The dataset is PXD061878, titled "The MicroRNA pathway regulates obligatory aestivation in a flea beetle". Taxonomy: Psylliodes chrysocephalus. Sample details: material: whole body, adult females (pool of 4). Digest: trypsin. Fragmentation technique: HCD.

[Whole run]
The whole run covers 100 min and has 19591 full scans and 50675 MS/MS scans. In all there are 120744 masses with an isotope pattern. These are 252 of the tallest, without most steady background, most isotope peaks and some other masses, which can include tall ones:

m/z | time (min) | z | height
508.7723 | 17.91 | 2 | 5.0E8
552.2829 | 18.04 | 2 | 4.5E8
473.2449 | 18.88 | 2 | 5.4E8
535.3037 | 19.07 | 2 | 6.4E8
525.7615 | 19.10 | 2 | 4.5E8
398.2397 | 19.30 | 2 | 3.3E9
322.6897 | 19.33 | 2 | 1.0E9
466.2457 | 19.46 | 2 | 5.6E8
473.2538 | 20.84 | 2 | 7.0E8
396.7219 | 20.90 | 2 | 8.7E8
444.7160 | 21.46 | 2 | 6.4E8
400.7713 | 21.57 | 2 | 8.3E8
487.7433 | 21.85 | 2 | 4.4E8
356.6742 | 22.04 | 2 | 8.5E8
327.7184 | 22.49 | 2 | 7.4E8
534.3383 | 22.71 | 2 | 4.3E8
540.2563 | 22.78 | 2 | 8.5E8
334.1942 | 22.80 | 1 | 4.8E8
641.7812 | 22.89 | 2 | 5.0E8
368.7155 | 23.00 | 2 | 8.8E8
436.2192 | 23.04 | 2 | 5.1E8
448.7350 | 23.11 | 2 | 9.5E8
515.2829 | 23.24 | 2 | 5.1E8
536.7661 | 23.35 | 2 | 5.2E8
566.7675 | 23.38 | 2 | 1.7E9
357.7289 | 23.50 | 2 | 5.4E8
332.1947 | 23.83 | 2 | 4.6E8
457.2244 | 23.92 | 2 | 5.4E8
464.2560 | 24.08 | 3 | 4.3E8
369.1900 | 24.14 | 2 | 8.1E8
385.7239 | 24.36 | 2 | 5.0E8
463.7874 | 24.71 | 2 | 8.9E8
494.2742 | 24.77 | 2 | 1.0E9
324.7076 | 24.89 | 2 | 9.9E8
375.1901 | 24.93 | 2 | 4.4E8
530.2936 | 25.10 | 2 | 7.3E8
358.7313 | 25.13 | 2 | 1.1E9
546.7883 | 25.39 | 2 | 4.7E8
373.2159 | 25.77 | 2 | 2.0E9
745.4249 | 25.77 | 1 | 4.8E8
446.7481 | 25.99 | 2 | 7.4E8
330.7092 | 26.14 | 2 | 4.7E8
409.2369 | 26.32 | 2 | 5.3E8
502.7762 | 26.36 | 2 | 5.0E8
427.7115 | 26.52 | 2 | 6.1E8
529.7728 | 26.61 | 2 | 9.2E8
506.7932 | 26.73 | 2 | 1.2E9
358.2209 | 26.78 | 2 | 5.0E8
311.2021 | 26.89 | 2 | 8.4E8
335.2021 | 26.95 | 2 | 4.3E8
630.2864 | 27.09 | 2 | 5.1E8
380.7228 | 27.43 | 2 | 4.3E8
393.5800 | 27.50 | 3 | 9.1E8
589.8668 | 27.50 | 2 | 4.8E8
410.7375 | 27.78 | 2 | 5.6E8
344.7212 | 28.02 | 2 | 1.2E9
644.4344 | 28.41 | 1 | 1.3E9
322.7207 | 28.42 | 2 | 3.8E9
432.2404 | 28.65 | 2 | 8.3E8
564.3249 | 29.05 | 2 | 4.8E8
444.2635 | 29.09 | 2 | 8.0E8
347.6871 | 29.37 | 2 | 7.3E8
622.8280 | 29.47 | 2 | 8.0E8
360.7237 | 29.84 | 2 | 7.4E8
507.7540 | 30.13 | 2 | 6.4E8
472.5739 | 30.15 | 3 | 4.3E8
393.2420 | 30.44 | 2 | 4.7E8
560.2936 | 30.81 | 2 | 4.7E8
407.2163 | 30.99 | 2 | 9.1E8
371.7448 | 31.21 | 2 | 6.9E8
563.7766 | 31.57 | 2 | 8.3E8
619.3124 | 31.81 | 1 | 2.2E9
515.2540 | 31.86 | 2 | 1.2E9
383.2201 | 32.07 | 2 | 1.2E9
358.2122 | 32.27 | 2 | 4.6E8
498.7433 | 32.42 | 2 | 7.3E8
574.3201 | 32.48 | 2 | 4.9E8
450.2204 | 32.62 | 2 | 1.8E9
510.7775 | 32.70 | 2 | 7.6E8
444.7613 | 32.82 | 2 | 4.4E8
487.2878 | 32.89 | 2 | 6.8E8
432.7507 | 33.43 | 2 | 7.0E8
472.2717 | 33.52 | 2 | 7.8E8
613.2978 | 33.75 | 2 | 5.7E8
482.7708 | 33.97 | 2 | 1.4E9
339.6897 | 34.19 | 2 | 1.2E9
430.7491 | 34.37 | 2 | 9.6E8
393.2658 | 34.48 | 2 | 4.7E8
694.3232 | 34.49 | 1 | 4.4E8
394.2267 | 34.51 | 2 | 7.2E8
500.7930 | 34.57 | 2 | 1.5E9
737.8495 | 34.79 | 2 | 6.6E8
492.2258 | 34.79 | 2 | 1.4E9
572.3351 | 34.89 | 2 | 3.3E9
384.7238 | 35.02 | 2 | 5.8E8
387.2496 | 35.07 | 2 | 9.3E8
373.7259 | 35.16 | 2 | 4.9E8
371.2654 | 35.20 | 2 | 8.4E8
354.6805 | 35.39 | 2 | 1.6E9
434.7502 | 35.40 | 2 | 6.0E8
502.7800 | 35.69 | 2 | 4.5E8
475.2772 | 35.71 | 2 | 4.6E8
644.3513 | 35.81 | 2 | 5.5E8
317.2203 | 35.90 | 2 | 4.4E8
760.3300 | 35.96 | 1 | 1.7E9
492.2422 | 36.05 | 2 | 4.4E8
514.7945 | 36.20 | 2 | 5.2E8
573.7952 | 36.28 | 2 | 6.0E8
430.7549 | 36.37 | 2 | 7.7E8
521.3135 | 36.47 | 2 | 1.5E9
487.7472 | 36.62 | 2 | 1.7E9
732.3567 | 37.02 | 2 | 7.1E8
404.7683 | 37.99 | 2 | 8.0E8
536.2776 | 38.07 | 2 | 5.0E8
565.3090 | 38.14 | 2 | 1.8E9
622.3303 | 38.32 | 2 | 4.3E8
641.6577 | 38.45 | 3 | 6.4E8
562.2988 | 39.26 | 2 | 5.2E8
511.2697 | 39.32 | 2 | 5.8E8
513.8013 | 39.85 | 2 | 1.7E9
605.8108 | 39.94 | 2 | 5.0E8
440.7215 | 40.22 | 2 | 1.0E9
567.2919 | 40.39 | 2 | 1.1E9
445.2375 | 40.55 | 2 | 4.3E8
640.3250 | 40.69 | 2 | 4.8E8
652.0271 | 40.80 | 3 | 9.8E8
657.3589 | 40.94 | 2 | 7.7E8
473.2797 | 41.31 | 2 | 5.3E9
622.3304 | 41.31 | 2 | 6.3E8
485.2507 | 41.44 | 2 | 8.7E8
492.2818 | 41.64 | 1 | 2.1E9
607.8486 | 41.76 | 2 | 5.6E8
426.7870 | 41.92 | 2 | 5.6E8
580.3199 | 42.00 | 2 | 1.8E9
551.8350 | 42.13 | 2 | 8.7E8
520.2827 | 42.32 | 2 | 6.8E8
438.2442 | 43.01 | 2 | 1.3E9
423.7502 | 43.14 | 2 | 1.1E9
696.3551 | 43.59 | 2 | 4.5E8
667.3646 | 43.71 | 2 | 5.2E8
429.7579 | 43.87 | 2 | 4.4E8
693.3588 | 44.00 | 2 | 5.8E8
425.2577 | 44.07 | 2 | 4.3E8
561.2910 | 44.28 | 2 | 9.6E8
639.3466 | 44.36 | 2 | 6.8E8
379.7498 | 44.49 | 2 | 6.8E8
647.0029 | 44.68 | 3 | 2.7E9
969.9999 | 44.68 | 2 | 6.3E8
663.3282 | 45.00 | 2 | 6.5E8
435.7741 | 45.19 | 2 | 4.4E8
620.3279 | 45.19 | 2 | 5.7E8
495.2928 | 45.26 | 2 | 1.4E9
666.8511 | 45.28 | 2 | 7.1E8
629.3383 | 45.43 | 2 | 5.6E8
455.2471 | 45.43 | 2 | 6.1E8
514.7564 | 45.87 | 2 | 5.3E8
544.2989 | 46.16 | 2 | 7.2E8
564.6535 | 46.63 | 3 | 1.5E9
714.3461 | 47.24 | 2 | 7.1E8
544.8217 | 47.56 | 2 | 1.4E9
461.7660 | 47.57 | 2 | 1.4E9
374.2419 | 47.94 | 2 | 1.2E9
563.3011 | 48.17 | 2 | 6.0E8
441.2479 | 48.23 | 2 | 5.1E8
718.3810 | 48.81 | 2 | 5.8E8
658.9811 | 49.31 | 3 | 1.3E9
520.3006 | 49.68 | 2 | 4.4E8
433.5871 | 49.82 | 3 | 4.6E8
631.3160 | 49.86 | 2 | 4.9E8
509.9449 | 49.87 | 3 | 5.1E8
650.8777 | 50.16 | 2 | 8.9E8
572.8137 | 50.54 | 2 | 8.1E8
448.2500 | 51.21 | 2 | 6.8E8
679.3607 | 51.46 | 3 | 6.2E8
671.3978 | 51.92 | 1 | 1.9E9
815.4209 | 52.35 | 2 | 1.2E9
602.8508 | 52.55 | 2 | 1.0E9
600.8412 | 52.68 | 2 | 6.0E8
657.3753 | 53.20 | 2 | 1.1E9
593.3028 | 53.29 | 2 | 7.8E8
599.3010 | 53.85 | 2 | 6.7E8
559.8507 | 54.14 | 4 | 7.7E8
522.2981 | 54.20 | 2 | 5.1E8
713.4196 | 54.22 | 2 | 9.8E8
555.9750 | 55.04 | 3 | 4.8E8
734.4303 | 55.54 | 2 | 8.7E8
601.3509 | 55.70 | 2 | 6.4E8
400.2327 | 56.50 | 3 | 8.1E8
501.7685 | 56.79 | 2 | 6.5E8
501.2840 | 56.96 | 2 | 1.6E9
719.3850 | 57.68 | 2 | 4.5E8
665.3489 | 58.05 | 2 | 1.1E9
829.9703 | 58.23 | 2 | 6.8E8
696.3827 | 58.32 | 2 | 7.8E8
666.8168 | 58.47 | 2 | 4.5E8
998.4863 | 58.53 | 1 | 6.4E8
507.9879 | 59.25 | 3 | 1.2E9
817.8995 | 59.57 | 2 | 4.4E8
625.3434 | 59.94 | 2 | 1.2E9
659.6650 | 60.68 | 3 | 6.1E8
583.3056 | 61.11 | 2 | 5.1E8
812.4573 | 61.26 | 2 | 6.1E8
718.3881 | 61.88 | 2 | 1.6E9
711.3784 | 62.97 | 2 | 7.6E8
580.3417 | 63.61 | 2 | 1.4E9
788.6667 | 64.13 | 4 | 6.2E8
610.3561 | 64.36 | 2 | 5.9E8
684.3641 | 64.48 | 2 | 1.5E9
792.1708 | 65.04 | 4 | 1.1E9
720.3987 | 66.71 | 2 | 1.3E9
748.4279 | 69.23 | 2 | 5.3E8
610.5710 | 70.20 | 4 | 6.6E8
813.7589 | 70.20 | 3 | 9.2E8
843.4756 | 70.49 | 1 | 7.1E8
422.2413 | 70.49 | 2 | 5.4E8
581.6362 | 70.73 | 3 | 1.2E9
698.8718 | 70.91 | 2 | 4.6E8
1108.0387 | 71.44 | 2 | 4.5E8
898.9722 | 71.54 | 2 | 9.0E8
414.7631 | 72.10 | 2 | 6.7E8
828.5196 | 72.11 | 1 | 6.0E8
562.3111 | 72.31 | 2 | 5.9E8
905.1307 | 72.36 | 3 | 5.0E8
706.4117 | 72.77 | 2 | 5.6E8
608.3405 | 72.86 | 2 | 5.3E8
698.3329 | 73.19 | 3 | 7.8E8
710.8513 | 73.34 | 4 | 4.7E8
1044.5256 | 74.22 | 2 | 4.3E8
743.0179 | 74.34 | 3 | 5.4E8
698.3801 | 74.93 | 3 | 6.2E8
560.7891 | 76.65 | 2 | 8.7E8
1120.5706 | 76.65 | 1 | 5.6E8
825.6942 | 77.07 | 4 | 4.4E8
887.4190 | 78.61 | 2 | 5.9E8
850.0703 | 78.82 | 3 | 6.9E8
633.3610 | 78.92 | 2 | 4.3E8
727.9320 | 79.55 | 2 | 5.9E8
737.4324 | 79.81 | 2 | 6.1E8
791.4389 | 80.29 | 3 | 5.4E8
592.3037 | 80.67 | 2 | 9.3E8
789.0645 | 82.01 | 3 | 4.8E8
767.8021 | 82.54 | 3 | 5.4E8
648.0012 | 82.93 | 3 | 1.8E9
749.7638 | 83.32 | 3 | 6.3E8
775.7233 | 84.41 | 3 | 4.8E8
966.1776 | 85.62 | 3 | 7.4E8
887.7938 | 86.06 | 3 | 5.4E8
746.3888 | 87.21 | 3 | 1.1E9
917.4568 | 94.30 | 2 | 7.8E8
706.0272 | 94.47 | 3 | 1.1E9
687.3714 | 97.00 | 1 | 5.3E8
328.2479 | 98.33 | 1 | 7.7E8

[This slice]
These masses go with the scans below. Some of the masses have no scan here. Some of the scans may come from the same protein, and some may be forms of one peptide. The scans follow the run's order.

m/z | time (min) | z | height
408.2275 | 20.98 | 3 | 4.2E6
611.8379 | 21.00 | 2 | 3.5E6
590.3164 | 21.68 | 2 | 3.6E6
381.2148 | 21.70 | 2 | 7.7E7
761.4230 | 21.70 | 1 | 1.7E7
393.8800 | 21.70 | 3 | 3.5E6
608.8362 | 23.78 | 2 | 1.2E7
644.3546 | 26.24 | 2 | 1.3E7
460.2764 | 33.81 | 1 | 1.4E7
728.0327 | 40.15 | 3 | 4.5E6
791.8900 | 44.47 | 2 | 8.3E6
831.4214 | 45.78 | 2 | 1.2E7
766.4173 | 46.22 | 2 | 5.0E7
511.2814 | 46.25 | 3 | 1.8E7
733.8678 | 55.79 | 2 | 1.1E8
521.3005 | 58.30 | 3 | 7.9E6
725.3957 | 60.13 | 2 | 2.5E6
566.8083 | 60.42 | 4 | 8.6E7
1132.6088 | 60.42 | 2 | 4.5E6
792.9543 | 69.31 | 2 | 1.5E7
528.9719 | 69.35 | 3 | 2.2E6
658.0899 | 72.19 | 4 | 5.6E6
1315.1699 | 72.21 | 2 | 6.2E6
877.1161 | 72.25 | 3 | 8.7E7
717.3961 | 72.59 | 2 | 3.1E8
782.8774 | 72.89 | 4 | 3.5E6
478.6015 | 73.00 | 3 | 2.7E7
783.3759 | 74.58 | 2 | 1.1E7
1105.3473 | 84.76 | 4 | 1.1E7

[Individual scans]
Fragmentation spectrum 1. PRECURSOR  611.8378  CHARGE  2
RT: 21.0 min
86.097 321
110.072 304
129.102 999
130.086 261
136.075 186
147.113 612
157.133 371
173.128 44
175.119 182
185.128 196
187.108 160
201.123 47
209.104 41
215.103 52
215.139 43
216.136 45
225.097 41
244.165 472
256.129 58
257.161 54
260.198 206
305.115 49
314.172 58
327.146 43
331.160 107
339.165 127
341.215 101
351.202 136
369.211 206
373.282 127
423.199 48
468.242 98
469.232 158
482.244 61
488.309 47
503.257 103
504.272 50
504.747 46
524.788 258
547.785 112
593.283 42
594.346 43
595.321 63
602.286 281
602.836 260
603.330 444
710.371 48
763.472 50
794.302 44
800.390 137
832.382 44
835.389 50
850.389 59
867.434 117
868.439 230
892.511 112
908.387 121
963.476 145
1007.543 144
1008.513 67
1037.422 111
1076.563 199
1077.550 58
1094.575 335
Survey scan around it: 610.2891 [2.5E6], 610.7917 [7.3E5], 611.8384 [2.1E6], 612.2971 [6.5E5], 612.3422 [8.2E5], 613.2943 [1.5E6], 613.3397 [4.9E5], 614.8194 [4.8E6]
Assigned peaks: [(129.10, "y(1)-18"), (147.11, "y(1)"), (603.33, "p-17^2"), (1094.58, "y(9)"), (86.10, "L/I immonium"), (130.09, "y(1)-17"), (602.84, "p-18^2"), (260.20, "y(2)"), (1076.56, "b(9)"), (963.48, "b(8)"), (1007.54, "y(8)"), (373.28, "y(3)"), (892.51, "y(7)"), (547.79, "y(9)^2"), (331.16, "b(3)"), (482.24, "b(8)^2"), (850.39, "b(7)"), (1077.55, "y(9)-17"), (504.27, "y(8)^2"), (763.47, "y(6)"), (488.31, "y(4)"), (216.14, "b(2)"), (832.38, "b(7)-18")]
Putative peptide: KSDEFKDIIK (0.99)

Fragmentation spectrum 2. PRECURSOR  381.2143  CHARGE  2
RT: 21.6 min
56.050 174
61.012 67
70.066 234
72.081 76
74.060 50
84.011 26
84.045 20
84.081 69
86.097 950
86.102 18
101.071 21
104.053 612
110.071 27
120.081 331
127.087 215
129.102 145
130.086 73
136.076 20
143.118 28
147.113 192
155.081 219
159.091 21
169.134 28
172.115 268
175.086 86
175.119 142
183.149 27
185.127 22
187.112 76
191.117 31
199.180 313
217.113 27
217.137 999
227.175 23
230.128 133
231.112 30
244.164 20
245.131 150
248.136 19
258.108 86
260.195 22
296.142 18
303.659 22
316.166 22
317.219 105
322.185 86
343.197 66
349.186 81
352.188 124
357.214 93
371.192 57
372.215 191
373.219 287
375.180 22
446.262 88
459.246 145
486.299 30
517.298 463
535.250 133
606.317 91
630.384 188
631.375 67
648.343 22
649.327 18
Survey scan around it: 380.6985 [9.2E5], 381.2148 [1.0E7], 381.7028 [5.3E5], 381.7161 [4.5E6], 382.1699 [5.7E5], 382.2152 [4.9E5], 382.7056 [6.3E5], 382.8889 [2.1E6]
Assigned peaks: [(217.14, "a(2)"), (86.10, "L/I immonium"), (104.05, "M immonium"), (517.30, "y(5)"), (147.11, "y(1)"), (372.22, "p-18^2"), (630.38, "y(6)"), (245.13, "b(2)"), (129.10, "y(1)-18"), (317.22, "y(3)"), (446.26, "y(4)"), (258.11, "internal AEG"), (130.09, "y(1)-17"), (84.08, "K-17 immonium"), (371.19, "internal LAEG"), (260.20, "y(2)"), (185.13, "internal LA"), (316.17, "b(3)"), (84.05, "E-18 immonium")]
Putative peptide: MLAEGLK (0.99)

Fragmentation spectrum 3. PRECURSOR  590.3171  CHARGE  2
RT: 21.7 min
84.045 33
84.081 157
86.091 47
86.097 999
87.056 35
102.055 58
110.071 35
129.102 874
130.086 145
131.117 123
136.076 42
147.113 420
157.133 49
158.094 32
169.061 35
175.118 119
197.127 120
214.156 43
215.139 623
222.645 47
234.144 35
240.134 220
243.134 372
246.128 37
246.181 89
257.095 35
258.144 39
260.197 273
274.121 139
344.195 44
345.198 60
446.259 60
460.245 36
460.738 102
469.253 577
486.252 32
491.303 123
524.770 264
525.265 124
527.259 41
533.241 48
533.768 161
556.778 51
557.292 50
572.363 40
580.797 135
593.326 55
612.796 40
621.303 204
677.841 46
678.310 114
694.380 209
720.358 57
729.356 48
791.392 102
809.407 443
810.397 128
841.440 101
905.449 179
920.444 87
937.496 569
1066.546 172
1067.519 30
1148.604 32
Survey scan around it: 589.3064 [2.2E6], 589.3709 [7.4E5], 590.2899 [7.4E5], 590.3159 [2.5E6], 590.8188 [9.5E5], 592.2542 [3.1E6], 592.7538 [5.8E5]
Assigned peaks: [(86.10, "L/I immonium"), (129.10, "y(1)-18"), (215.14, "a(2)"), (469.25, "y(8)^2"), (937.50, "y(8)"), (809.41, "y(7)"), (147.11, "y(1)"), (243.13, "b(2)"), (260.20, "y(2)"), (524.77, "y(9)-18^2"), (240.13, "internal EK-18"), (694.38, "y(6)"), (1066.55, "y(9)"), (533.77, "y(9)^2"), (84.08, "K-17 immonium"), (130.09, "y(1)-17"), (525.27, "y(9)-17^2"), (791.39, "b(7)"), (460.74, "y(8)-17^2"), (920.44, "b(8)"), (446.26, "y(4)"), (102.06, "E immonium"), (593.33, "y(5)"), (258.14, "internal EK"), (460.25, "y(8)-18^2"), (84.05, "E-18 immonium"), (486.25, "b(4)")]
Putative peptide: IEKDTFGELK (0.99)

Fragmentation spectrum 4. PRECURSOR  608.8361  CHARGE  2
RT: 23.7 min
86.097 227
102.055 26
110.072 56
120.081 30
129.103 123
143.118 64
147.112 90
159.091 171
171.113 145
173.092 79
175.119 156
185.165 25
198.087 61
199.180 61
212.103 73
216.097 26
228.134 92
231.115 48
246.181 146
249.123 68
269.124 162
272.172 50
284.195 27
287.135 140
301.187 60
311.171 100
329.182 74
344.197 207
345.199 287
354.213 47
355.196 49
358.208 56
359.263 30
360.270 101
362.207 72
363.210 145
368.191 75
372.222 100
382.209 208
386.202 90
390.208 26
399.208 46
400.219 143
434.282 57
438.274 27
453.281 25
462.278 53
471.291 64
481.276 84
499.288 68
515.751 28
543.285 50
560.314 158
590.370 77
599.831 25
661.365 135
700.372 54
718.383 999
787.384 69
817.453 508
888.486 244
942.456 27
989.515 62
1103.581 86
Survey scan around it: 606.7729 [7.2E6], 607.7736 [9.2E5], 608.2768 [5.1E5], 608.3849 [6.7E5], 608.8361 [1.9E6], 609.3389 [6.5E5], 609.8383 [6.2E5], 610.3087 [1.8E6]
Assigned peaks: [(718.38, "y(7)"), (817.45, "y(8)"), (888.49, "y(9)"), (86.10, "L/I immonium"), (382.21, "b(5)-18"), (560.31, "y(5)"), (175.12, "y(1)"), (171.11, "b(2)"), (400.22, "b(5)"), (287.14, "internal GGTA"), (661.37, "y(6)"), (311.17, "b(4)-18"), (372.22, "a(5)"), (228.13, "b(3)"), (386.20, "internal TGLN"), (1103.58, "y(12)"), (481.28, "b(6)-18"), (173.09, "internal TA"), (329.18, "b(4)"), (499.29, "b(6)"), (143.12, "a(2)"), (471.29, "a(6)"), (198.09, "internal NT-18"), (301.19, "a(4)"), (700.37, "y(7)-18"), (543.29, "y(5)-17"), (390.21, "y(3)"), (216.10, "internal NT"), (599.83, "p-18^2")]
Putative peptide: LGGTAVGTGLNTR (0.99)

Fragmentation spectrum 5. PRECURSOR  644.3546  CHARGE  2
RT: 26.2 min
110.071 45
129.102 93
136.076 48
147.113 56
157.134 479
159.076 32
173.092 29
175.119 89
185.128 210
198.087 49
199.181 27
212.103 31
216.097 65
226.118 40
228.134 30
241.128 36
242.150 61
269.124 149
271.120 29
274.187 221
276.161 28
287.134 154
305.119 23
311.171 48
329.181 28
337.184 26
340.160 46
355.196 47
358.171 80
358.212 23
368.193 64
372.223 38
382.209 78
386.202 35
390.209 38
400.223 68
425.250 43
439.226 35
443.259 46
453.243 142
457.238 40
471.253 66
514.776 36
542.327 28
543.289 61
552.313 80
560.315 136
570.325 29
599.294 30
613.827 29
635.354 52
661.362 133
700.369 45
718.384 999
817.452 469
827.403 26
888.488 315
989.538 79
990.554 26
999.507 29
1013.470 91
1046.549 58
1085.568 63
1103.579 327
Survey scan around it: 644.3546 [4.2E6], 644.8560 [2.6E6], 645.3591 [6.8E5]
Compared with scan 4, the neutral mass is about 71.04 Da heavier. Recurring here: that scan's y(1), y(3), y(5), y(6), y(7), y(8), y(9) and y(12). Moved by the same mass: that scan's b(2) to 242.15 (b(3) here), b(4) to 400.22 (b(5) here), b(5) to 471.25 (b(6) here), b(6) to 570.33 (b(7) here).
Assigned peaks: [(718.38, "y(7)"), (157.13, "a(2)"), (817.45, "y(8)"), (1103.58, "y(12)"), (888.49, "y(9)"), (185.13, "b(2)"), (287.13, "internal GGTA"), (453.24, "b(6)-18"), (560.32, "y(5)"), (661.36, "y(6)"), (175.12, "y(1)"), (552.31, "b(7)-18"), (989.54, "y(10)"), (382.21, "b(5)-18"), (400.22, "b(5)"), (471.25, "b(6)"), (216.10, "internal NT"), (1085.57, "y(12)-18"), (543.29, "y(5)-17"), (242.15, "b(3)"), (1046.55, "y(11)"), (635.35, "p-18^2"), (198.09, "internal NT-18"), (311.17, "internal LNT-18"), (443.26, "a(6)"), (700.37, "y(7)-18"), (372.22, "a(5)"), (390.21, "y(3)"), (514.78, "y(11)-18^2"), (386.20, "internal TGLN"), (159.08, "internal GT"), (228.13, "internal LN"), (570.33, "b(7)"), (173.09, "internal TA"), (329.18, "internal LNT"), (542.33, "a(7)")]
Putative peptide: ALGGTAVGTGLNTR (0.99)

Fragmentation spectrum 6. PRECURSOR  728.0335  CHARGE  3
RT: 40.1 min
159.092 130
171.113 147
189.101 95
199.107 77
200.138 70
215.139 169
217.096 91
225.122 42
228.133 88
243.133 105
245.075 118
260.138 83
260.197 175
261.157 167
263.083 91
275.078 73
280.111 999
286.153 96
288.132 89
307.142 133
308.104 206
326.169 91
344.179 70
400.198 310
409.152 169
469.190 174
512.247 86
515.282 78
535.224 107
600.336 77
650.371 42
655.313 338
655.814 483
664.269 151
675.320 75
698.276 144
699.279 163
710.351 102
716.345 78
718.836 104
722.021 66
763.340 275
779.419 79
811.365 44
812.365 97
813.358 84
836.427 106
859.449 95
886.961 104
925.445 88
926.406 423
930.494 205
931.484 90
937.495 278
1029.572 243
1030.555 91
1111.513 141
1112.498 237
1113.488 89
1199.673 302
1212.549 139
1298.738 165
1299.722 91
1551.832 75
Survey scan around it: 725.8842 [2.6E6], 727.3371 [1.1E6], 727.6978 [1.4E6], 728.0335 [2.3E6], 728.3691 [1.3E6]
Assigned peaks: [(280.11, "a(2)"), (1199.67, "y(11)"), (937.50, "y(17)^2"), (1029.57, "y(9)"), (308.10, "b(2)"), (930.49, "y(8)"), (409.15, "b(3)"), (261.16, "y(2)"), (1298.74, "y(12)"), (836.43, "y(15)^2"), (886.96, "y(16)^2"), (859.45, "y(7)"), (779.42, "y(14)^2"), (515.28, "y(9)^2"), (600.34, "y(11)^2"), (722.02, "p-17^3")]
Putative peptide: C[Carbamidomethyl]FTTNC[Carbamidomethyl]VVGIVANKENINK with an M+1 precursor (0.99)

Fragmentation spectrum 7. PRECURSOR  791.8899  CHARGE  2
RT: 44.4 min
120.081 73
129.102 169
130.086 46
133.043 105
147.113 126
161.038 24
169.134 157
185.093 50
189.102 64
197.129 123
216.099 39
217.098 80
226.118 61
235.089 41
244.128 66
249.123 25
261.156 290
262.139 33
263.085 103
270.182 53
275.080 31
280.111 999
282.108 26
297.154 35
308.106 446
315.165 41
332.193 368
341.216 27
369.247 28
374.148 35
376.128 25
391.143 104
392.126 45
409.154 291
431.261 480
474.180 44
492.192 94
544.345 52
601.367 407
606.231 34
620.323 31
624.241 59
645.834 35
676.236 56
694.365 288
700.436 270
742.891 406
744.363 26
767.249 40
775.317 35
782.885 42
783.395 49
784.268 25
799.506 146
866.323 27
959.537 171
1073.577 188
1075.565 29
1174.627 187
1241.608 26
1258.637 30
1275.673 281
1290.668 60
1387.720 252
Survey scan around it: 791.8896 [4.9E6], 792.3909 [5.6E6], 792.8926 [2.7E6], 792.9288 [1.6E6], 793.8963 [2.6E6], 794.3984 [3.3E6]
Assigned peaks: [(280.11, "a(2)"), (431.26, "y(4)"), (308.11, "b(2)"), (601.37, "y(6)"), (332.19, "y(3)"), (409.15, "b(3)"), (261.16, "y(2)"), (1275.67, "y(12)"), (700.44, "y(7)"), (1073.58, "y(10)"), (1174.63, "y(11)"), (959.54, "y(9)"), (129.10, "y(1)-18"), (799.51, "y(8)"), (147.11, "y(1)"), (133.04, "a(1)"), (391.14, "b(3)-18"), (492.19, "b(4)-18"), (120.08, "F immonium"), (244.13, "y(2)-17"), (624.24, "b(5)"), (270.18, "internal VGI"), (544.35, "y(5)"), (130.09, "y(1)-17"), (782.89, "p-18^2"), (315.17, "y(3)-17"), (767.25, "b(6)-17"), (216.10, "internal TN"), (374.15, "internal NC[Carbamidomethyl]V"), (606.23, "b(5)-18"), (275.08, "internal NC[Carbamidomethyl]"), (1258.64, "y(12)-17"), (369.25, "internal VVGI"), (866.32, "b(7)-17"), (341.22, "internal GIVA"), (784.27, "b(6)"), (376.13, "internal TNC[Carbamidomethyl]"), (249.12, "internal FT")]
Putative peptide: C[Carbamidomethyl]FTTNC[Carbamidomethyl]VVGIVANK (0.99)

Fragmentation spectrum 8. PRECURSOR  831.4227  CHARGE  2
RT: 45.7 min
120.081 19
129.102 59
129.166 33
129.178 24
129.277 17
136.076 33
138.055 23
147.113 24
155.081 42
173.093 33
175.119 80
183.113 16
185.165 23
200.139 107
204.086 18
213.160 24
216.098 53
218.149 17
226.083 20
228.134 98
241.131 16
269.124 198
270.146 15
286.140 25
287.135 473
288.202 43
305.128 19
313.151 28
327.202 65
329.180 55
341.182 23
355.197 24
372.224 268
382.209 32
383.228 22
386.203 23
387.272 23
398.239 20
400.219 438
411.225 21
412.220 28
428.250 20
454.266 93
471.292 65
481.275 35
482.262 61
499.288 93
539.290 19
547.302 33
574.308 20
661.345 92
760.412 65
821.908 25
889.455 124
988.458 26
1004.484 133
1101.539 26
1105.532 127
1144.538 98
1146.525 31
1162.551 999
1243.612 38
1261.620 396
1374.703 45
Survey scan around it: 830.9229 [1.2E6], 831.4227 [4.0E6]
Assigned peaks: none
Putative peptide: no peptide assigned

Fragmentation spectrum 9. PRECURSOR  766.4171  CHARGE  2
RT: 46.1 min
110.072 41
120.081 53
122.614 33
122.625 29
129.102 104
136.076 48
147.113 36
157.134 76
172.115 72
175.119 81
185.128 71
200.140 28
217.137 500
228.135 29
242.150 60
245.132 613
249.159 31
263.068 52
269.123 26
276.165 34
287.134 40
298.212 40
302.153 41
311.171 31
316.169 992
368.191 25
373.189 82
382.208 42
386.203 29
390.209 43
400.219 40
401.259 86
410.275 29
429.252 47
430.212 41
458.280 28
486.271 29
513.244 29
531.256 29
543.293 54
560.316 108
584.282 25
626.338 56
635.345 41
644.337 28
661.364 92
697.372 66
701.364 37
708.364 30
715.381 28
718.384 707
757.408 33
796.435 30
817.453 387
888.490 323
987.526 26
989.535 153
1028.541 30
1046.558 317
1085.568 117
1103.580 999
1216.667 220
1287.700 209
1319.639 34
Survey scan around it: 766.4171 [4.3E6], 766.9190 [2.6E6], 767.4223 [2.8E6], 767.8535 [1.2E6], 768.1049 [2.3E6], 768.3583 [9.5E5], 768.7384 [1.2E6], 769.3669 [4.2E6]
Compared with scan 5, this peptide measures about 244.12 Da heavier. Shared peaks include that scan's y(5), y(6), y(7), y(8), y(9), y(10), y(11) and y(12). Shifted by that mass: that scan's b(2) to 429.25 (b(4) here), b(3) to 486.27 (b(5) here), b(5) to 644.34 (b(7) here), b(6) to 715.38 (b(8) here).
Assigned peaks: [(1103.58, "y(12)"), (316.17, "b(3)"), (718.38, "y(7)"), (245.13, "b(2)"), (217.14, "a(2)"), (817.45, "y(8)"), (888.49, "y(9)"), (1046.56, "y(11)"), (1216.67, "y(13)"), (1287.70, "y(14)"), (989.54, "y(10)"), (1085.57, "y(12)-18"), (560.32, "y(5)"), (661.36, "y(6)"), (401.26, "a(4)"), (175.12, "y(1)"), (157.13, "internal LA-28"), (185.13, "internal LA"), (697.37, "b(8)-18"), (242.15, "internal ALG"), (626.34, "b(7)-18"), (543.29, "b(6)"), (429.25, "b(4)"), (390.21, "y(3)"), (635.35, "y(14)-18^2"), (287.13, "internal GGTA"), (298.21, "internal LAL"), (276.17, "y(2)"), (757.41, "p-18^2"), (1028.54, "y(11)-18"), (796.44, "b(9)-18"), (386.20, "internal TGLN"), (486.27, "b(5)"), (228.14, "internal LN"), (644.34, "b(7)"), (715.38, "b(8)"), (200.14, "internal LN-28"), (458.28, "a(5)")]
Putative peptide: MLALGGTAVGTGLNTR (0.99)

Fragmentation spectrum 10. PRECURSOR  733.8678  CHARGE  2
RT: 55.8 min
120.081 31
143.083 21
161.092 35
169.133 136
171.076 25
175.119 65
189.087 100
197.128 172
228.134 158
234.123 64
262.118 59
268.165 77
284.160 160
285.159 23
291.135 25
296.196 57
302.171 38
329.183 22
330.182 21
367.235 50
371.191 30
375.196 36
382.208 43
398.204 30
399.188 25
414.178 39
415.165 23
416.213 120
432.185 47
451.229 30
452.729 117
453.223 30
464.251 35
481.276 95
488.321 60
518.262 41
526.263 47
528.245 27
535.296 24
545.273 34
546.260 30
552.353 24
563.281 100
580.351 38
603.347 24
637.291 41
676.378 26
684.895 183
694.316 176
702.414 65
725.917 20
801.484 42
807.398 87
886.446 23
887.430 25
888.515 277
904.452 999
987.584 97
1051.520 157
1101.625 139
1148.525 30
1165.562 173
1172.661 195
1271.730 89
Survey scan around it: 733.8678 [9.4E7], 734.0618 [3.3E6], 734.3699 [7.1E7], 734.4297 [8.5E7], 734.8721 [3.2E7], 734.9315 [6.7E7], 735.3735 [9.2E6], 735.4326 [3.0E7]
Assigned peaks: [(904.45, "y(8)"), (694.32, "y(6)"), (1165.56, "y(10)"), (284.16, "b(3)-18"), (228.13, "internal IN"), (1051.52, "y(9)"), (416.21, "b(4)"), (452.73, "y(8)^2"), (189.09, "b(2)"), (563.28, "b(5)"), (807.40, "y(7)"), (268.17, "internal PIG"), (175.12, "y(1)"), (234.12, "internal NF-28"), (262.12, "internal NF"), (526.26, "y(9)^2"), (637.29, "y(5)"), (302.17, "b(3)"), (161.09, "a(2)"), (545.27, "b(5)-18"), (120.08, "F immonium"), (546.26, "b(5)-17"), (451.23, "y(3)"), (398.20, "b(4)-18"), (171.08, "b(2)-18"), (887.43, "y(8)-17"), (399.19, "b(4)-17"), (886.45, "y(8)-18"), (329.18, "internal TIN")]
Putative peptide: STINFPIGGEFER (0.99)
Probably co-isolated: VPVANVSVVDLTVR (2+), giving b(2) 197.13, b(3) 296.20, b(4) 367.24, b(5) 481.28, y(4) 488.32, y(5) 603.35, y(6) 702.41, y(7) 801.48, y(8) 888.52, y(9) 987.58, y(10) 1101.63, y(11) 1172.66, y(12) 1271.73

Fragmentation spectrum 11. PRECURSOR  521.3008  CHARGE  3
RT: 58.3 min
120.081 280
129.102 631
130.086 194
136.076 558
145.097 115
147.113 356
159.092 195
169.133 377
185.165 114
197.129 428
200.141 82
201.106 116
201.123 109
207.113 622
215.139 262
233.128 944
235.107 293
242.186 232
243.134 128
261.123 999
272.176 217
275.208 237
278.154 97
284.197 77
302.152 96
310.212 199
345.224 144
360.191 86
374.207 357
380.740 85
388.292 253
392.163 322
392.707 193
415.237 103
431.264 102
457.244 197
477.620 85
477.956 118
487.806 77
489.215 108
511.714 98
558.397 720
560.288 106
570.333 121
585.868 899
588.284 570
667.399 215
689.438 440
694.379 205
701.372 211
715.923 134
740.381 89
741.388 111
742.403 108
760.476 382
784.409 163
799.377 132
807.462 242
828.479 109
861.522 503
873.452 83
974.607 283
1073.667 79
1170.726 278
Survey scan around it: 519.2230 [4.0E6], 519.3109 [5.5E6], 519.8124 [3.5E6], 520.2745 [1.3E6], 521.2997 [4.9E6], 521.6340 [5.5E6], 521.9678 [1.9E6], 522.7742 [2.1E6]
Assigned peaks: [(261.12, "internal PY"), (233.13, "internal PY-28"), (585.87, "y(11)^2"), (558.40, "y(5)"), (129.10, "y(1)-18"), (588.28, "b(5)"), (136.08, "Y immonium"), (861.52, "y(8)"), (689.44, "y(6)"), (197.13, "internal PV"), (760.48, "y(7)"), (169.13, "internal PV-28"), (147.11, "y(1)"), (392.16, "b(3)"), (974.61, "y(9)"), (1170.73, "y(11)"), (215.14, "internal IT"), (388.29, "y(3)"), (275.21, "y(2)"), (242.19, "internal LK"), (667.40, "y(12)^2"), (701.37, "b(6)"), (310.21, "internal PVI"), (457.24, "internal PYPV"), (130.09, "y(1)-17"), (784.41, "b(7)-18"), (345.22, "y(6)^2"), (715.92, "y(13)^2"), (477.96, "y(13)^3 isotope"), (201.11, "a(2)"), (489.22, "b(4)"), (560.29, "a(5)"), (415.24, "internal MGIL"), (431.26, "y(8)^2"), (302.15, "internal MGI"), (360.19, "internal YPV"), (380.74, "y(7)^2"), (477.62, "y(13)^3"), (873.45, "b(8)"), (1073.67, "y(10)"), (284.20, "internal GIL"), (487.81, "y(9)^2")]
Putative peptide: MPYPVITAMGILKK (0.99)

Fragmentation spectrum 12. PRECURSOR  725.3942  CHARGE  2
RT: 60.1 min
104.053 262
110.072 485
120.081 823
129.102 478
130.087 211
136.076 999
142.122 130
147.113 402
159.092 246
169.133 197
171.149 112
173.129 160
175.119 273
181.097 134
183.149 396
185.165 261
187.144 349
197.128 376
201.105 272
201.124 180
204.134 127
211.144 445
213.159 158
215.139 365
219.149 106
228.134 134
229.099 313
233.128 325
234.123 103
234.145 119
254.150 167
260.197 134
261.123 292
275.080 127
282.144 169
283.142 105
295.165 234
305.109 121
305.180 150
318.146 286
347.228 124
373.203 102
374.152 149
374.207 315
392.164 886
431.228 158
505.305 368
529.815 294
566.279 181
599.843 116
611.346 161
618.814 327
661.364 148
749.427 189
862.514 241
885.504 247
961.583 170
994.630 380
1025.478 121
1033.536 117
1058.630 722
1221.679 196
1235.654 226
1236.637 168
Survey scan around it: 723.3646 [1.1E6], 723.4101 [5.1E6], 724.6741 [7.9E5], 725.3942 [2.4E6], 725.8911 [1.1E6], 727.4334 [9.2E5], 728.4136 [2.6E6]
Compared with scan 11, the neutral mass is about 112.11 Da lighter. Shared peaks include that scan's b(3) and y(1). Shifted by that mass, divided by the ion's charge: that scan's y(8) to 749.43 (y(7) here), y(9) to 862.51 (y(8) here), y(11) to 1058.63 (y(10) here), y(11)^2 to 529.82 (y(10)^2 here), y(12)^2 to 611.35 (y(11)^2 here).
Assigned peaks: [(136.08, "Y immonium"), (392.16, "b(3)"), (1058.63, "y(10)"), (129.10, "y(1)-18"), (147.11, "y(1)"), (994.63, "y(10)-64"), (229.10, "b(2)"), (529.82, "y(10)^2"), (318.15, "internal M[Oxidation]GI"), (201.11, "a(2)"), (104.05, "M immonium"), (862.51, "y(8)"), (130.09, "y(1)-17"), (1221.68, "y(11)"), (749.43, "y(7)"), (961.58, "y(9)"), (611.35, "y(11)^2"), (374.15, "b(3)-18"), (260.20, "y(2)")]
Putative peptide: MPYPVITAM[Oxidation]GILK (0.99)

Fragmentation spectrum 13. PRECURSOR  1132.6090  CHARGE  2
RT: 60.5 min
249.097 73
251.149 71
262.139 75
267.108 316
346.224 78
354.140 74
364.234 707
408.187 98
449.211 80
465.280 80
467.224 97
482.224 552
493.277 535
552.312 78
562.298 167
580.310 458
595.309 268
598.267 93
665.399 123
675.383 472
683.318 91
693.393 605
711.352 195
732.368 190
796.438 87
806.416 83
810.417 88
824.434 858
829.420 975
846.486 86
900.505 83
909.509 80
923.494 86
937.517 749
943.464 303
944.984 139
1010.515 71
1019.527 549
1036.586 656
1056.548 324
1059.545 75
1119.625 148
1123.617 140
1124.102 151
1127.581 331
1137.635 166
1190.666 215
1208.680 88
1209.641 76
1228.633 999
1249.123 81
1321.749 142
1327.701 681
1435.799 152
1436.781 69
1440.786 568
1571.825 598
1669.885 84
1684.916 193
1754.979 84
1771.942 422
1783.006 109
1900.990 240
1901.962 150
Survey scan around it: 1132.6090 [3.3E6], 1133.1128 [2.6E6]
Assigned peaks: [(1228.63, "y(11)"), (829.42, "y(7)"), (824.43, "b(7)"), (937.52, "b(8)"), (364.23, "b(3)"), (1327.70, "y(12)"), (1036.59, "b(9)"), (693.39, "b(6)"), (1571.83, "y(14)"), (1440.79, "y(13)"), (482.22, "y(4)"), (1019.53, "y(18)^2"), (493.28, "b(4)"), (675.38, "b(6)-18"), (580.31, "b(5)"), (1771.94, "y(16)"), (1127.58, "y(10)"), (1056.55, "y(9)"), (267.11, "internal HE"), (943.46, "y(8)"), (595.31, "y(5)"), (1900.99, "y(17)"), (1190.67, "b(11)-18"), (1684.92, "y(15)"), (732.37, "y(6)"), (562.30, "b(5)-18"), (1137.64, "b(10)"), (1435.80, "b(13)"), (1124.10, "p-17^2"), (1119.63, "b(10)-18"), (1321.75, "b(12)"), (665.40, "a(6)"), (1783.01, "b(16)"), (467.22, "internal LHES"), (683.32, "internal PHIGYD"), (1208.68, "b(11)"), (796.44, "a(7)"), (806.42, "b(7)-18"), (465.28, "a(4)"), (346.22, "b(3)-18"), (552.31, "a(5)"), (262.14, "y(2)"), (354.14, "internal HES"), (249.10, "internal HE-18"), (251.15, "internal LH"), (1010.52, "y(18)-18^2")]
Putative peptide: LLHESLMLVTALNPHIGYDK (0.99)

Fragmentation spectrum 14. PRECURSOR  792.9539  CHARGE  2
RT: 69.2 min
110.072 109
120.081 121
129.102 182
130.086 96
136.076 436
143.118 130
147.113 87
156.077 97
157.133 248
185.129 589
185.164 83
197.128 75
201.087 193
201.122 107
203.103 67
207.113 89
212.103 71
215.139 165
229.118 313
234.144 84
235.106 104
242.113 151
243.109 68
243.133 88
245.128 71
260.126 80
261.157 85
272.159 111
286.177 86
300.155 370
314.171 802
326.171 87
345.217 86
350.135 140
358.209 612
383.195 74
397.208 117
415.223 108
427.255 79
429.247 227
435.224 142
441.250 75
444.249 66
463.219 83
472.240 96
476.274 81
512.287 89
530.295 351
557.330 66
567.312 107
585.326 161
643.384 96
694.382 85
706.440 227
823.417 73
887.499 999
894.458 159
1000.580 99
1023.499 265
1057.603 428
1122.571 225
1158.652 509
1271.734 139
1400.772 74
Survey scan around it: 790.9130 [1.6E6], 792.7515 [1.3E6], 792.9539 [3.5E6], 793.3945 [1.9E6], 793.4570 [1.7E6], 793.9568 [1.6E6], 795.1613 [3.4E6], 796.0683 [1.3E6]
Assigned peaks: [(887.50, "y(8)"), (314.17, "b(3)"), (358.21, "y(3)"), (185.13, "b(2)"), (1158.65, "y(11)"), (1057.60, "y(10)"), (530.30, "y(5)"), (157.13, "a(2)"), (429.25, "y(4)"), (201.09, "internal AE"), (129.10, "y(1)-18"), (215.14, "internal LT"), (585.33, "b(6)"), (1271.73, "y(12)"), (120.08, "F immonium"), (272.16, "internal LTG"), (567.31, "b(6)-18"), (1000.58, "y(9)"), (130.09, "y(1)-17"), (643.38, "y(6)"), (512.29, "y(5)-18"), (243.13, "internal EL"), (147.11, "y(1)"), (286.18, "a(3)"), (261.16, "y(2)"), (427.26, "b(4)"), (197.13, "internal LT-18"), (1400.77, "y(13)"), (245.13, "internal PF"), (212.10, "internal PN"), (444.25, "y(8)^2"), (557.33, "a(6)")]
Putative peptide: IAELTGLPFITAPNK (0.99)
Probably co-isolated: LDAYVEAEAFLESK (2+), giving b(2) 229.12, y(2) 234.14, b(3) 300.16, b(4) 463.22, y(4) 476.27, y(6) 694.38, y(7) 823.42, y(8) 894.46, y(9) 1023.50, y(10) 1122.57

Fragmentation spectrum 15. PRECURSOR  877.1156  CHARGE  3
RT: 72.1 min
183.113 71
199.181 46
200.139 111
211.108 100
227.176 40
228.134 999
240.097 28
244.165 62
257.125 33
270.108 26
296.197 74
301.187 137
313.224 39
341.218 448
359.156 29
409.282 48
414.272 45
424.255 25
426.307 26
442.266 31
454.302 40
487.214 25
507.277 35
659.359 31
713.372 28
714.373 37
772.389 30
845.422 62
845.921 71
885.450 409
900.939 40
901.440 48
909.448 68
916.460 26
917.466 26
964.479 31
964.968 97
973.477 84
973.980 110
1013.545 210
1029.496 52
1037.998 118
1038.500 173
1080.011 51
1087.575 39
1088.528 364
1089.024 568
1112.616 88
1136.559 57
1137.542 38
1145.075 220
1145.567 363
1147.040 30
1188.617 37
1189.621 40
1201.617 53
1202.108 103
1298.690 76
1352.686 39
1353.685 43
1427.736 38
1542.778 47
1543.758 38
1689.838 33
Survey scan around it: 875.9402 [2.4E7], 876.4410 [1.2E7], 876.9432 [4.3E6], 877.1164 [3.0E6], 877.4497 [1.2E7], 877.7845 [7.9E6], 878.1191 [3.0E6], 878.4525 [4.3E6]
Assigned peaks: [(228.13, "b(2)"), (1089.02, "y(18)^2 isotope"), (341.22, "b(3)"), (885.45, "y(8)"), (1088.53, "y(18)^2"), (1145.57, "y(19)^2 isotope"), (1145.08, "y(19)^2"), (1013.55, "y(9)"), (1038.50, "y(17)^2 isotope"), (301.19, "y(3)"), (1038.00, "y(17)^2"), (200.14, "a(2)"), (973.98, "y(16)^2 isotope"), (211.11, "b(2)-17"), (964.97, "y(16)-17^2"), (1112.62, "y(10)"), (973.48, "y(16)^2"), (1298.69, "y(11)"), (845.92, "y(14)^2 isotope"), (909.45, "y(15)^2"), (244.17, "y(2)"), (845.42, "y(14)^2"), (1136.56, "y(19)-17^2"), (1201.62, "y(20)^2"), (1029.50, "y(17)-17^2"), (1080.01, "y(18)-17^2"), (901.44, "y(15)-17^2 isotope"), (1542.78, "y(13)"), (199.18, "internal IL-28"), (414.27, "y(4)"), (227.18, "internal IL"), (454.30, "b(4)"), (900.94, "y(15)-17^2"), (313.22, "a(3)"), (1087.58, "b(9)"), (1427.74, "y(12)"), (714.37, "y(12)^2"), (507.28, "y(9)^2"), (257.13, "internal QQ"), (1689.84, "y(14)"), (442.27, "internal NILT"), (659.36, "y(6)"), (964.48, "y(16)-18^2"), (359.16, "internal TEQ"), (426.31, "a(4)"), (487.21, "internal TEQQ")]
Putative peptide: LNILTEQQFDEWVKPENMLGPK (0.99)

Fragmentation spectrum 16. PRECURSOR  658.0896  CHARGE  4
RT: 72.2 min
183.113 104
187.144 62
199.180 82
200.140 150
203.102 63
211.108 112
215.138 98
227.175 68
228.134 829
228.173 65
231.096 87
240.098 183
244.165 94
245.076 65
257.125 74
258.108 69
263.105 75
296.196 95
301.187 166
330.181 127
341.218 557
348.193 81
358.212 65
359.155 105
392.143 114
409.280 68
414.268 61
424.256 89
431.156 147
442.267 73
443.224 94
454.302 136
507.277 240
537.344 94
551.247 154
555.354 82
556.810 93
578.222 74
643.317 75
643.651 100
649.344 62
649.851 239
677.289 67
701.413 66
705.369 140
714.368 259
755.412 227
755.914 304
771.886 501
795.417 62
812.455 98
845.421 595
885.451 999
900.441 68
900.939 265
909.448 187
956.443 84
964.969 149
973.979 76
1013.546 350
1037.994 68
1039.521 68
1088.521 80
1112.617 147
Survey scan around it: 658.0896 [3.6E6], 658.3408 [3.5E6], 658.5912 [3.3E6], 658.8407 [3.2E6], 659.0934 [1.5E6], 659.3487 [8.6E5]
The same neutral mass as scan 15, in a different charge state and at about the same time. Recurring here: scan 15's y(9), y(9)^2, y(10), y(12)^2, y(14)^2, y(15)^2, y(17)^2 and y(18)^2.
Assigned peaks: [(885.45, "y(8)"), (228.13, "b(2)"), (845.42, "y(14)^2"), (341.22, "b(3)"), (771.89, "y(13)^2"), (1013.55, "y(9)"), (900.94, "y(15)-17^2"), (714.37, "y(12)^2"), (507.28, "y(9)^2"), (649.85, "y(11)^2"), (909.45, "y(15)^2"), (240.10, "internal EQ-18"), (301.19, "y(3)"), (200.14, "a(2)"), (964.97, "y(16)-17^2"), (431.16, "internal DEW"), (1112.62, "y(10)"), (705.37, "y(12)-18^2"), (454.30, "b(4)"), (330.18, "y(6)^2"), (392.14, "internal FDE"), (211.11, "b(2)-17"), (359.16, "internal TEQ"), (215.14, "internal LT"), (812.46, "b(7)"), (537.34, "b(5)-18"), (443.22, "y(8)^2"), (244.17, "y(2)"), (556.81, "y(10)^2"), (231.10, "internal TE"), (199.18, "internal IL-28"), (555.35, "b(5)"), (1088.52, "y(18)^2"), (263.11, "internal FD"), (578.22, "internal FDEW"), (257.13, "internal QQ"), (442.27, "internal NILT"), (258.11, "internal EQ"), (1037.99, "y(17)^2"), (227.18, "internal IL"), (900.44, "y(15)-18^2"), (245.08, "internal DE"), (228.17, "internal VK"), (203.10, "internal TE-28"), (795.42, "b(7)-17"), (187.14, "internal LT-28"), (414.27, "y(4)")]
Putative peptide: LNILTEQQFDEWVKPENMLGPK (0.99)

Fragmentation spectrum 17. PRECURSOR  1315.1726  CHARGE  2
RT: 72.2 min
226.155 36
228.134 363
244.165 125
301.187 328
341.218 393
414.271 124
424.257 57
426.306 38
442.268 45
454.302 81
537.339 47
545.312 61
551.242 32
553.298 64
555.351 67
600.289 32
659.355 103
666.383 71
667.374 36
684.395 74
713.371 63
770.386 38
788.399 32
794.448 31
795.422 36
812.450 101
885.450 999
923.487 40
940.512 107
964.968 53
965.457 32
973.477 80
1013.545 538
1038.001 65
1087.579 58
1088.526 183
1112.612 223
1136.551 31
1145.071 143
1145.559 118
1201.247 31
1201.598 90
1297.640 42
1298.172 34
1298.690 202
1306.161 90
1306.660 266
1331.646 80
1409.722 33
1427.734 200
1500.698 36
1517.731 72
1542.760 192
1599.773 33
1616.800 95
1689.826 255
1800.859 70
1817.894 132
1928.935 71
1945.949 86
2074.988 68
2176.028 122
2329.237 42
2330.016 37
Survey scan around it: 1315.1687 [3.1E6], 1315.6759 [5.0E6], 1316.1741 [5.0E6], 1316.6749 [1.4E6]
The same neutral mass as scan 16, at another charge and at about the same time. The peaks in common include scan 16's y(2), y(3), y(4), y(8), y(9), y(10), y(17)^2 and y(18)^2.
Assigned peaks: [(885.45, "y(8)"), (1013.55, "y(9)"), (341.22, "b(3)"), (228.13, "b(2)"), (301.19, "y(3)"), (1306.66, "p-17^2"), (1689.83, "y(14)"), (1112.61, "y(10)"), (1298.69, "y(11)"), (1427.73, "y(12)"), (1542.76, "y(13)"), (1088.53, "y(18)^2"), (1145.07, "y(19)^2"), (1817.89, "y(15)"), (244.17, "y(2)"), (414.27, "y(4)"), (2176.03, "y(18)"), (940.51, "b(8)"), (659.36, "y(6)"), (812.45, "b(7)"), (1616.80, "b(13)"), (1201.60, "y(20)^2"), (1306.16, "p-18^2"), (1945.95, "y(16)"), (454.30, "b(4)"), (973.48, "y(16)^2"), (1331.65, "b(11)"), (684.40, "b(6)"), (1517.73, "b(12)"), (1928.94, "y(16)-17"), (666.38, "b(6)-18"), (1800.86, "y(15)-17"), (2074.99, "y(17)"), (555.35, "b(5)"), (1038.00, "y(17)^2"), (545.31, "y(5)"), (1087.58, "b(9)"), (964.97, "y(16)-17^2"), (537.34, "b(5)-18"), (442.27, "internal NILT"), (923.49, "b(8)-17"), (426.31, "a(4)"), (770.39, "y(7)-18"), (226.16, "y(2)-18"), (1500.70, "b(12)-17"), (795.42, "b(7)-17"), (1599.77, "b(13)-17"), (1409.72, "y(12)-18"), (788.40, "y(7)"), (794.45, "b(7)-18"), (1136.55, "y(19)-17^2")]
Putative peptide: LNILTEQQFDEWVKPENMLGPK (0.99)

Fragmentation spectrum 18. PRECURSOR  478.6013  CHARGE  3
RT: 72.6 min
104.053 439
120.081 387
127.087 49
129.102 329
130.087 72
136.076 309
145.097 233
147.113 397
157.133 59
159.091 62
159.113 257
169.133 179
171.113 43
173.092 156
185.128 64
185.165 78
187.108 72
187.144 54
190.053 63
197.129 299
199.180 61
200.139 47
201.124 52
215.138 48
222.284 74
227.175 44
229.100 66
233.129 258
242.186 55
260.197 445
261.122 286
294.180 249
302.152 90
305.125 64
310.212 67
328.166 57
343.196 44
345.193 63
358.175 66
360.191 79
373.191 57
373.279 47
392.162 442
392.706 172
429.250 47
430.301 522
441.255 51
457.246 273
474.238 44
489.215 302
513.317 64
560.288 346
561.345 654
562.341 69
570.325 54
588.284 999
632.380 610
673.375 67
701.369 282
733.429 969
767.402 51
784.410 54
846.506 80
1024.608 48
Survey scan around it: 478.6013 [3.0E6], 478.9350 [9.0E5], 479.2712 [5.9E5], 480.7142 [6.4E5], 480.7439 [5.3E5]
Against scan 12, the neutral mass is about 15.99 Da lighter. The peaks in common include that scan's b(2), b(3), y(1) and y(2). Moved by the same mass: that scan's y(7) to 733.43, y(8) to 846.51.
Assigned peaks: [(588.28, "b(5)"), (733.43, "y(7)"), (561.35, "y(5)"), (632.38, "y(6)"), (430.30, "y(4)"), (260.20, "y(2)"), (392.16, "b(3)"), (104.05, "M immonium"), (147.11, "y(1)"), (560.29, "a(5)"), (129.10, "y(1)-18"), (136.08, "Y immonium"), (489.22, "b(4)"), (197.13, "internal PV"), (261.12, "internal PY"), (701.37, "b(6)"), (457.25, "internal PYPV"), (233.13, "internal PY-28"), (145.10, "internal TA-28"), (169.13, "internal PV-28"), (173.09, "internal TA"), (302.15, "internal MGI"), (846.51, "y(8)"), (360.19, "internal YPV"), (130.09, "y(1)-17"), (673.38, "a(6)"), (310.21, "internal PVI"), (229.10, "b(2)"), (358.18, "internal PYP"), (199.18, "internal IL-28"), (373.19, "internal AMGI"), (242.19, "y(2)-18"), (570.33, "internal PYPVI"), (187.14, "y(3)^2"), (784.41, "b(7)-18"), (1024.61, "y(10)-18"), (215.14, "internal IT"), (373.28, "y(3)"), (227.18, "internal IL"), (171.11, "internal GI")]
Putative peptide: MPYPVITAMGILK (0.98)

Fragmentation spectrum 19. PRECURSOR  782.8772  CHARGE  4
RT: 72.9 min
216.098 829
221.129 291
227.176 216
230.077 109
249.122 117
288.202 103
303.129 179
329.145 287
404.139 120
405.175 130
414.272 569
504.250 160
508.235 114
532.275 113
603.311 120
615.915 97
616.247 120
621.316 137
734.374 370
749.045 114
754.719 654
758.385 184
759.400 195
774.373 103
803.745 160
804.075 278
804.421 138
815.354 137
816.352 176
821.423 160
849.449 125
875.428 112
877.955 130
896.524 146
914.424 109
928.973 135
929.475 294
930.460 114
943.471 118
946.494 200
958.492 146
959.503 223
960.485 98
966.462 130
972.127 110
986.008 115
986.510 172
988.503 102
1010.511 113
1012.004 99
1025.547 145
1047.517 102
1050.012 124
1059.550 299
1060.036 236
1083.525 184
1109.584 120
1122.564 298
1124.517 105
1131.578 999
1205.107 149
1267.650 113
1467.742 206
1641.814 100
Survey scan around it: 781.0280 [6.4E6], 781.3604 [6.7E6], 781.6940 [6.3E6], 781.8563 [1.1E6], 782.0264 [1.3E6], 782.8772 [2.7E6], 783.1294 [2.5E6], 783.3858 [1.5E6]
Assigned peaks: [(1131.58, "y(21)^2"), (216.10, "b(2)"), (754.72, "y(21)^3"), (414.27, "y(4)"), (1122.56, "y(21)-18^2"), (804.08, "y(22)^3 isotope"), (946.49, "y(17)^2"), (303.13, "b(3)"), (821.42, "y(15)^2"), (803.75, "y(22)^3"), (1205.11, "y(22)^2"), (1025.55, "y(9)"), (621.32, "internal PAAMHI"), (877.96, "y(16)^2"), (404.14, "internal SSND"), (508.24, "internal PAAMH"), (1267.65, "y(11)"), (1047.52, "y(19)^2"), (1641.81, "y(15)"), (1012.00, "y(18)^2")]
Putative peptide: SQSSNDTFPAAMHIATAMEIEHTLMPGLK (0.90)

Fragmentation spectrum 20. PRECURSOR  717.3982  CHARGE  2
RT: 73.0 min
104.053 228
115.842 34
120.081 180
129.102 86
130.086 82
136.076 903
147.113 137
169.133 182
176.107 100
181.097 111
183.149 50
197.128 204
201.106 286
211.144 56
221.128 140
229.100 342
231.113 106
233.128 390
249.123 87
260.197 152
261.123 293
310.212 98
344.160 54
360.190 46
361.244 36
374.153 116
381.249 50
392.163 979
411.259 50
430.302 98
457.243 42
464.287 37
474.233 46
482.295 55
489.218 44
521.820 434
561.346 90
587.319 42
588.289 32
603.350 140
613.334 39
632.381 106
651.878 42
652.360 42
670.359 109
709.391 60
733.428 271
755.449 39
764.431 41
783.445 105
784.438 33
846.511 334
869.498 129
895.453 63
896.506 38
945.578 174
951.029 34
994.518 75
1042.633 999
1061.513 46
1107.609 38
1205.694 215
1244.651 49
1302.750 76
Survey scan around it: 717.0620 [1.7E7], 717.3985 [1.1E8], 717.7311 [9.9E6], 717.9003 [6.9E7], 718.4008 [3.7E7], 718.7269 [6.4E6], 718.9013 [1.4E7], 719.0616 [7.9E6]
Same neutral mass as scan 18, in a different charge state and at about the same time. Shared peaks include that scan's b(5), y(1), y(2), y(4), y(5), y(6), y(7) and y(8).
Assigned peaks: [(1042.63, "y(10)"), (392.16, "b(3)"), (136.08, "Y immonium"), (521.82, "y(10)^2"), (233.13, "internal PY-28"), (229.10, "b(2)"), (846.51, "y(8)"), (261.12, "internal PY"), (201.11, "a(2)"), (733.43, "y(7)"), (104.05, "M immonium"), (1205.69, "y(11)"), (197.13, "internal PV"), (169.13, "internal PV-28"), (945.58, "y(9)"), (260.20, "y(2)"), (603.35, "y(11)^2"), (147.11, "y(1)"), (374.15, "b(3)-18"), (632.38, "y(6)"), (430.30, "y(4)"), (310.21, "internal PVI"), (561.35, "y(5)"), (129.10, "y(1)-18"), (130.09, "y(1)-17"), (1302.75, "y(12)"), (482.30, "internal PVITA"), (411.26, "internal PVIT"), (360.19, "internal YPV"), (1061.51, "b(10)"), (489.22, "b(4)"), (457.24, "internal PYPV"), (651.88, "y(12)^2"), (613.33, "internal PVITAM"), (464.29, "y(9)-18^2"), (588.29, "b(5)")]
Putative peptide: MPYPVITAMGILK (0.99)
Probably co-isolated: FTYPLLGIHLVADYGQTLK (3+), giving b(2) 249.12, y(3) 361.24, y(6) 709.39, y(8) 895.45, y(9) 994.52, y(10) 1107.61

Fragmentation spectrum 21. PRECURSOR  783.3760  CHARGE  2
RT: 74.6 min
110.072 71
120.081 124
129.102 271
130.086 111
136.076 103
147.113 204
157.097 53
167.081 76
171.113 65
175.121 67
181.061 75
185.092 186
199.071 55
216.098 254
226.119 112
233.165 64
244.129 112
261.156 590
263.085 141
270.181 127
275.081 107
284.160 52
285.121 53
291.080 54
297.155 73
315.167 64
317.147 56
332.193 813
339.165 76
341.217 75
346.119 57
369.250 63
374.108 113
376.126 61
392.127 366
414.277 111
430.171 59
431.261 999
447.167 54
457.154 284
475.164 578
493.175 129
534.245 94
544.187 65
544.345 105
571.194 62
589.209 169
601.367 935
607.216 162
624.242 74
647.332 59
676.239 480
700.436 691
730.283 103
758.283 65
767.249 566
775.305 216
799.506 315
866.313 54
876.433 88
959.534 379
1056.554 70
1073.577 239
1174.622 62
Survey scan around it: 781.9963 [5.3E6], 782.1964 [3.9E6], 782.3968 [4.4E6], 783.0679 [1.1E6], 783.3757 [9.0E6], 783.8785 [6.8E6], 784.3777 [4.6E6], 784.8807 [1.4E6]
Against scan 7, this peptide measures about 17.03 Da lighter. Recurring here: that scan's y(4), y(5), y(6), y(7), y(8), y(9), y(10) and y(11). Shifted by that mass: that scan's b(2) to 291.08, b(3) to 392.13, b(5) to 607.22, b(6) to 767.25.
Assigned peaks: [(431.26, "y(4)"), (601.37, "y(6)"), (332.19, "y(3)"), (700.44, "y(7)"), (261.16, "y(2)"), (475.16, "b(4)-18"), (767.25, "b(6)"), (959.53, "y(9)"), (392.13, "b(3)"), (799.51, "y(8)"), (129.10, "y(1)-18"), (216.10, "internal TN"), (1073.58, "y(10)"), (147.11, "y(1)"), (589.21, "b(5)-18"), (607.22, "b(5)"), (263.09, "a(2)"), (493.18, "b(4)"), (270.18, "internal VGI"), (120.08, "F immonium"), (244.13, "y(2)-17"), (130.09, "y(1)-17"), (275.08, "internal NC[Carbamidomethyl]"), (544.35, "y(5)"), (341.22, "internal GIVA"), (1056.55, "y(10)-17"), (171.11, "internal GI"), (315.17, "y(3)-17"), (369.25, "internal VVGI"), (1174.62, "y(11)"), (376.13, "internal TNC[Carbamidomethyl]"), (317.15, "internal TTN"), (866.31, "b(7)"), (291.08, "b(2)"), (157.10, "internal VG")]
Putative peptide: C[Pyro-carbamidomethyl]FTTNC[Carbamidomethyl]VVGIVANK (0.75)

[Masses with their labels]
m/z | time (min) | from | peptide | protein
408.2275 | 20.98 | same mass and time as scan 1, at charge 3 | KSDEFKDIIK | fumarate hydratase (A0A9P0GC51)
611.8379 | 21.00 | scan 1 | KSDEFKDIIK | fumarate hydratase (A0A9P0GC51)
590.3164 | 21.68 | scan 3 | IEKDTFGELK | fumarate hydratase (A0A9P0GC51)
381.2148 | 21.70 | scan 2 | MLAEGLK | fumarate hydratase (A0A9P0GC51)
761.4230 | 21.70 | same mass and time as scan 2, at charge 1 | MLAEGLK | fumarate hydratase (A0A9P0GC51)
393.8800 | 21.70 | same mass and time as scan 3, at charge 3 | IEKDTFGELK | fumarate hydratase (A0A9P0GC51)
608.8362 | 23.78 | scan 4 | LGGTAVGTGLNTR | fumarate hydratase (A0A9P0GC51)
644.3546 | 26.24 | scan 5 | ALGGTAVGTGLNTR | fumarate hydratase (A0A9P0GC51)
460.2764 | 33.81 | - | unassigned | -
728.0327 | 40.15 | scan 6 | C[Carbamidomethyl]FTTNC[Carbamidomethyl]VVGIVANKENINK with an M+1 precursor | fumarate hydratase (A0A9P0GC51)
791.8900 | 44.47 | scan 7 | C[Carbamidomethyl]FTTNC[Carbamidomethyl]VVGIVANK | fumarate hydratase (A0A9P0GC51)
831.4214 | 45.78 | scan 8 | unassigned | -
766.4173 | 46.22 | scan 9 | MLALGGTAVGTGLNTR | fumarate hydratase (A0A9P0GC51)
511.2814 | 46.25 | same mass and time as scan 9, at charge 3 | MLALGGTAVGTGLNTR | fumarate hydratase (A0A9P0GC51)
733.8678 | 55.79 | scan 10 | STINFPIGGEFER | fumarate hydratase (A0A9P0GC51)
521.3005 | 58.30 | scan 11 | MPYPVITAMGILKK | fumarate hydratase (A0A9P0GC51)
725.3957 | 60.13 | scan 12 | MPYPVITAM[Oxidation]GILK | fumarate hydratase (A0A9P0GC51)
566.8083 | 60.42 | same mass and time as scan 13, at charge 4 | LLHESLMLVTALNPHIGYDK | fumarate hydratase (A0A9P0GC51)
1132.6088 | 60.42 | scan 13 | LLHESLMLVTALNPHIGYDK | fumarate hydratase (A0A9P0GC51)
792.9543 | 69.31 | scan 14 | IAELTGLPFITAPNK | fumarate hydratase (A0A9P0GC51)
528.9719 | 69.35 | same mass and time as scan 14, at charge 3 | IAELTGLPFITAPNK | fumarate hydratase (A0A9P0GC51)
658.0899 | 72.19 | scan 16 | LNILTEQQFDEWVKPENMLGPK | fumarate hydratase (A0A9P0GC51)
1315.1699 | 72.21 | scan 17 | LNILTEQQFDEWVKPENMLGPK | fumarate hydratase (A0A9P0GC51)
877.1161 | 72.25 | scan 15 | LNILTEQQFDEWVKPENMLGPK | fumarate hydratase (A0A9P0GC51)
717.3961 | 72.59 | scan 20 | MPYPVITAMGILK | fumarate hydratase (A0A9P0GC51)
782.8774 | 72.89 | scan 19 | SQSSNDTFPAAMHIATAMEIEHTLMPGLK | fumarate hydratase (A0A9P0GC51)
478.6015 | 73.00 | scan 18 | MPYPVITAMGILK | fumarate hydratase (A0A9P0GC51)
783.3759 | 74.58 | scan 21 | C[Pyro-carbamidomethyl]FTTNC[Carbamidomethyl]VVGIVANK (uncertain) | fumarate hydratase (A0A9P0GC51), if the peptide is right
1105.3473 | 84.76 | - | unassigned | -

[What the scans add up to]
- Scans 1, 2, 3, 4, 5, 6, 7, 9, 10, 11, 12, 13, 14, 15, 16, 17, 18, 19 and 20: 15 peptides of fumarate hydratase (PSYICH_LOCUS5614, A0A9P0GC51). These scans cover residues 43-52, 66-92, 176-211, 213-222, 263-278, 289-303, 421-459 and 481-502 of its 502 residues. Scan 21 may belong here too.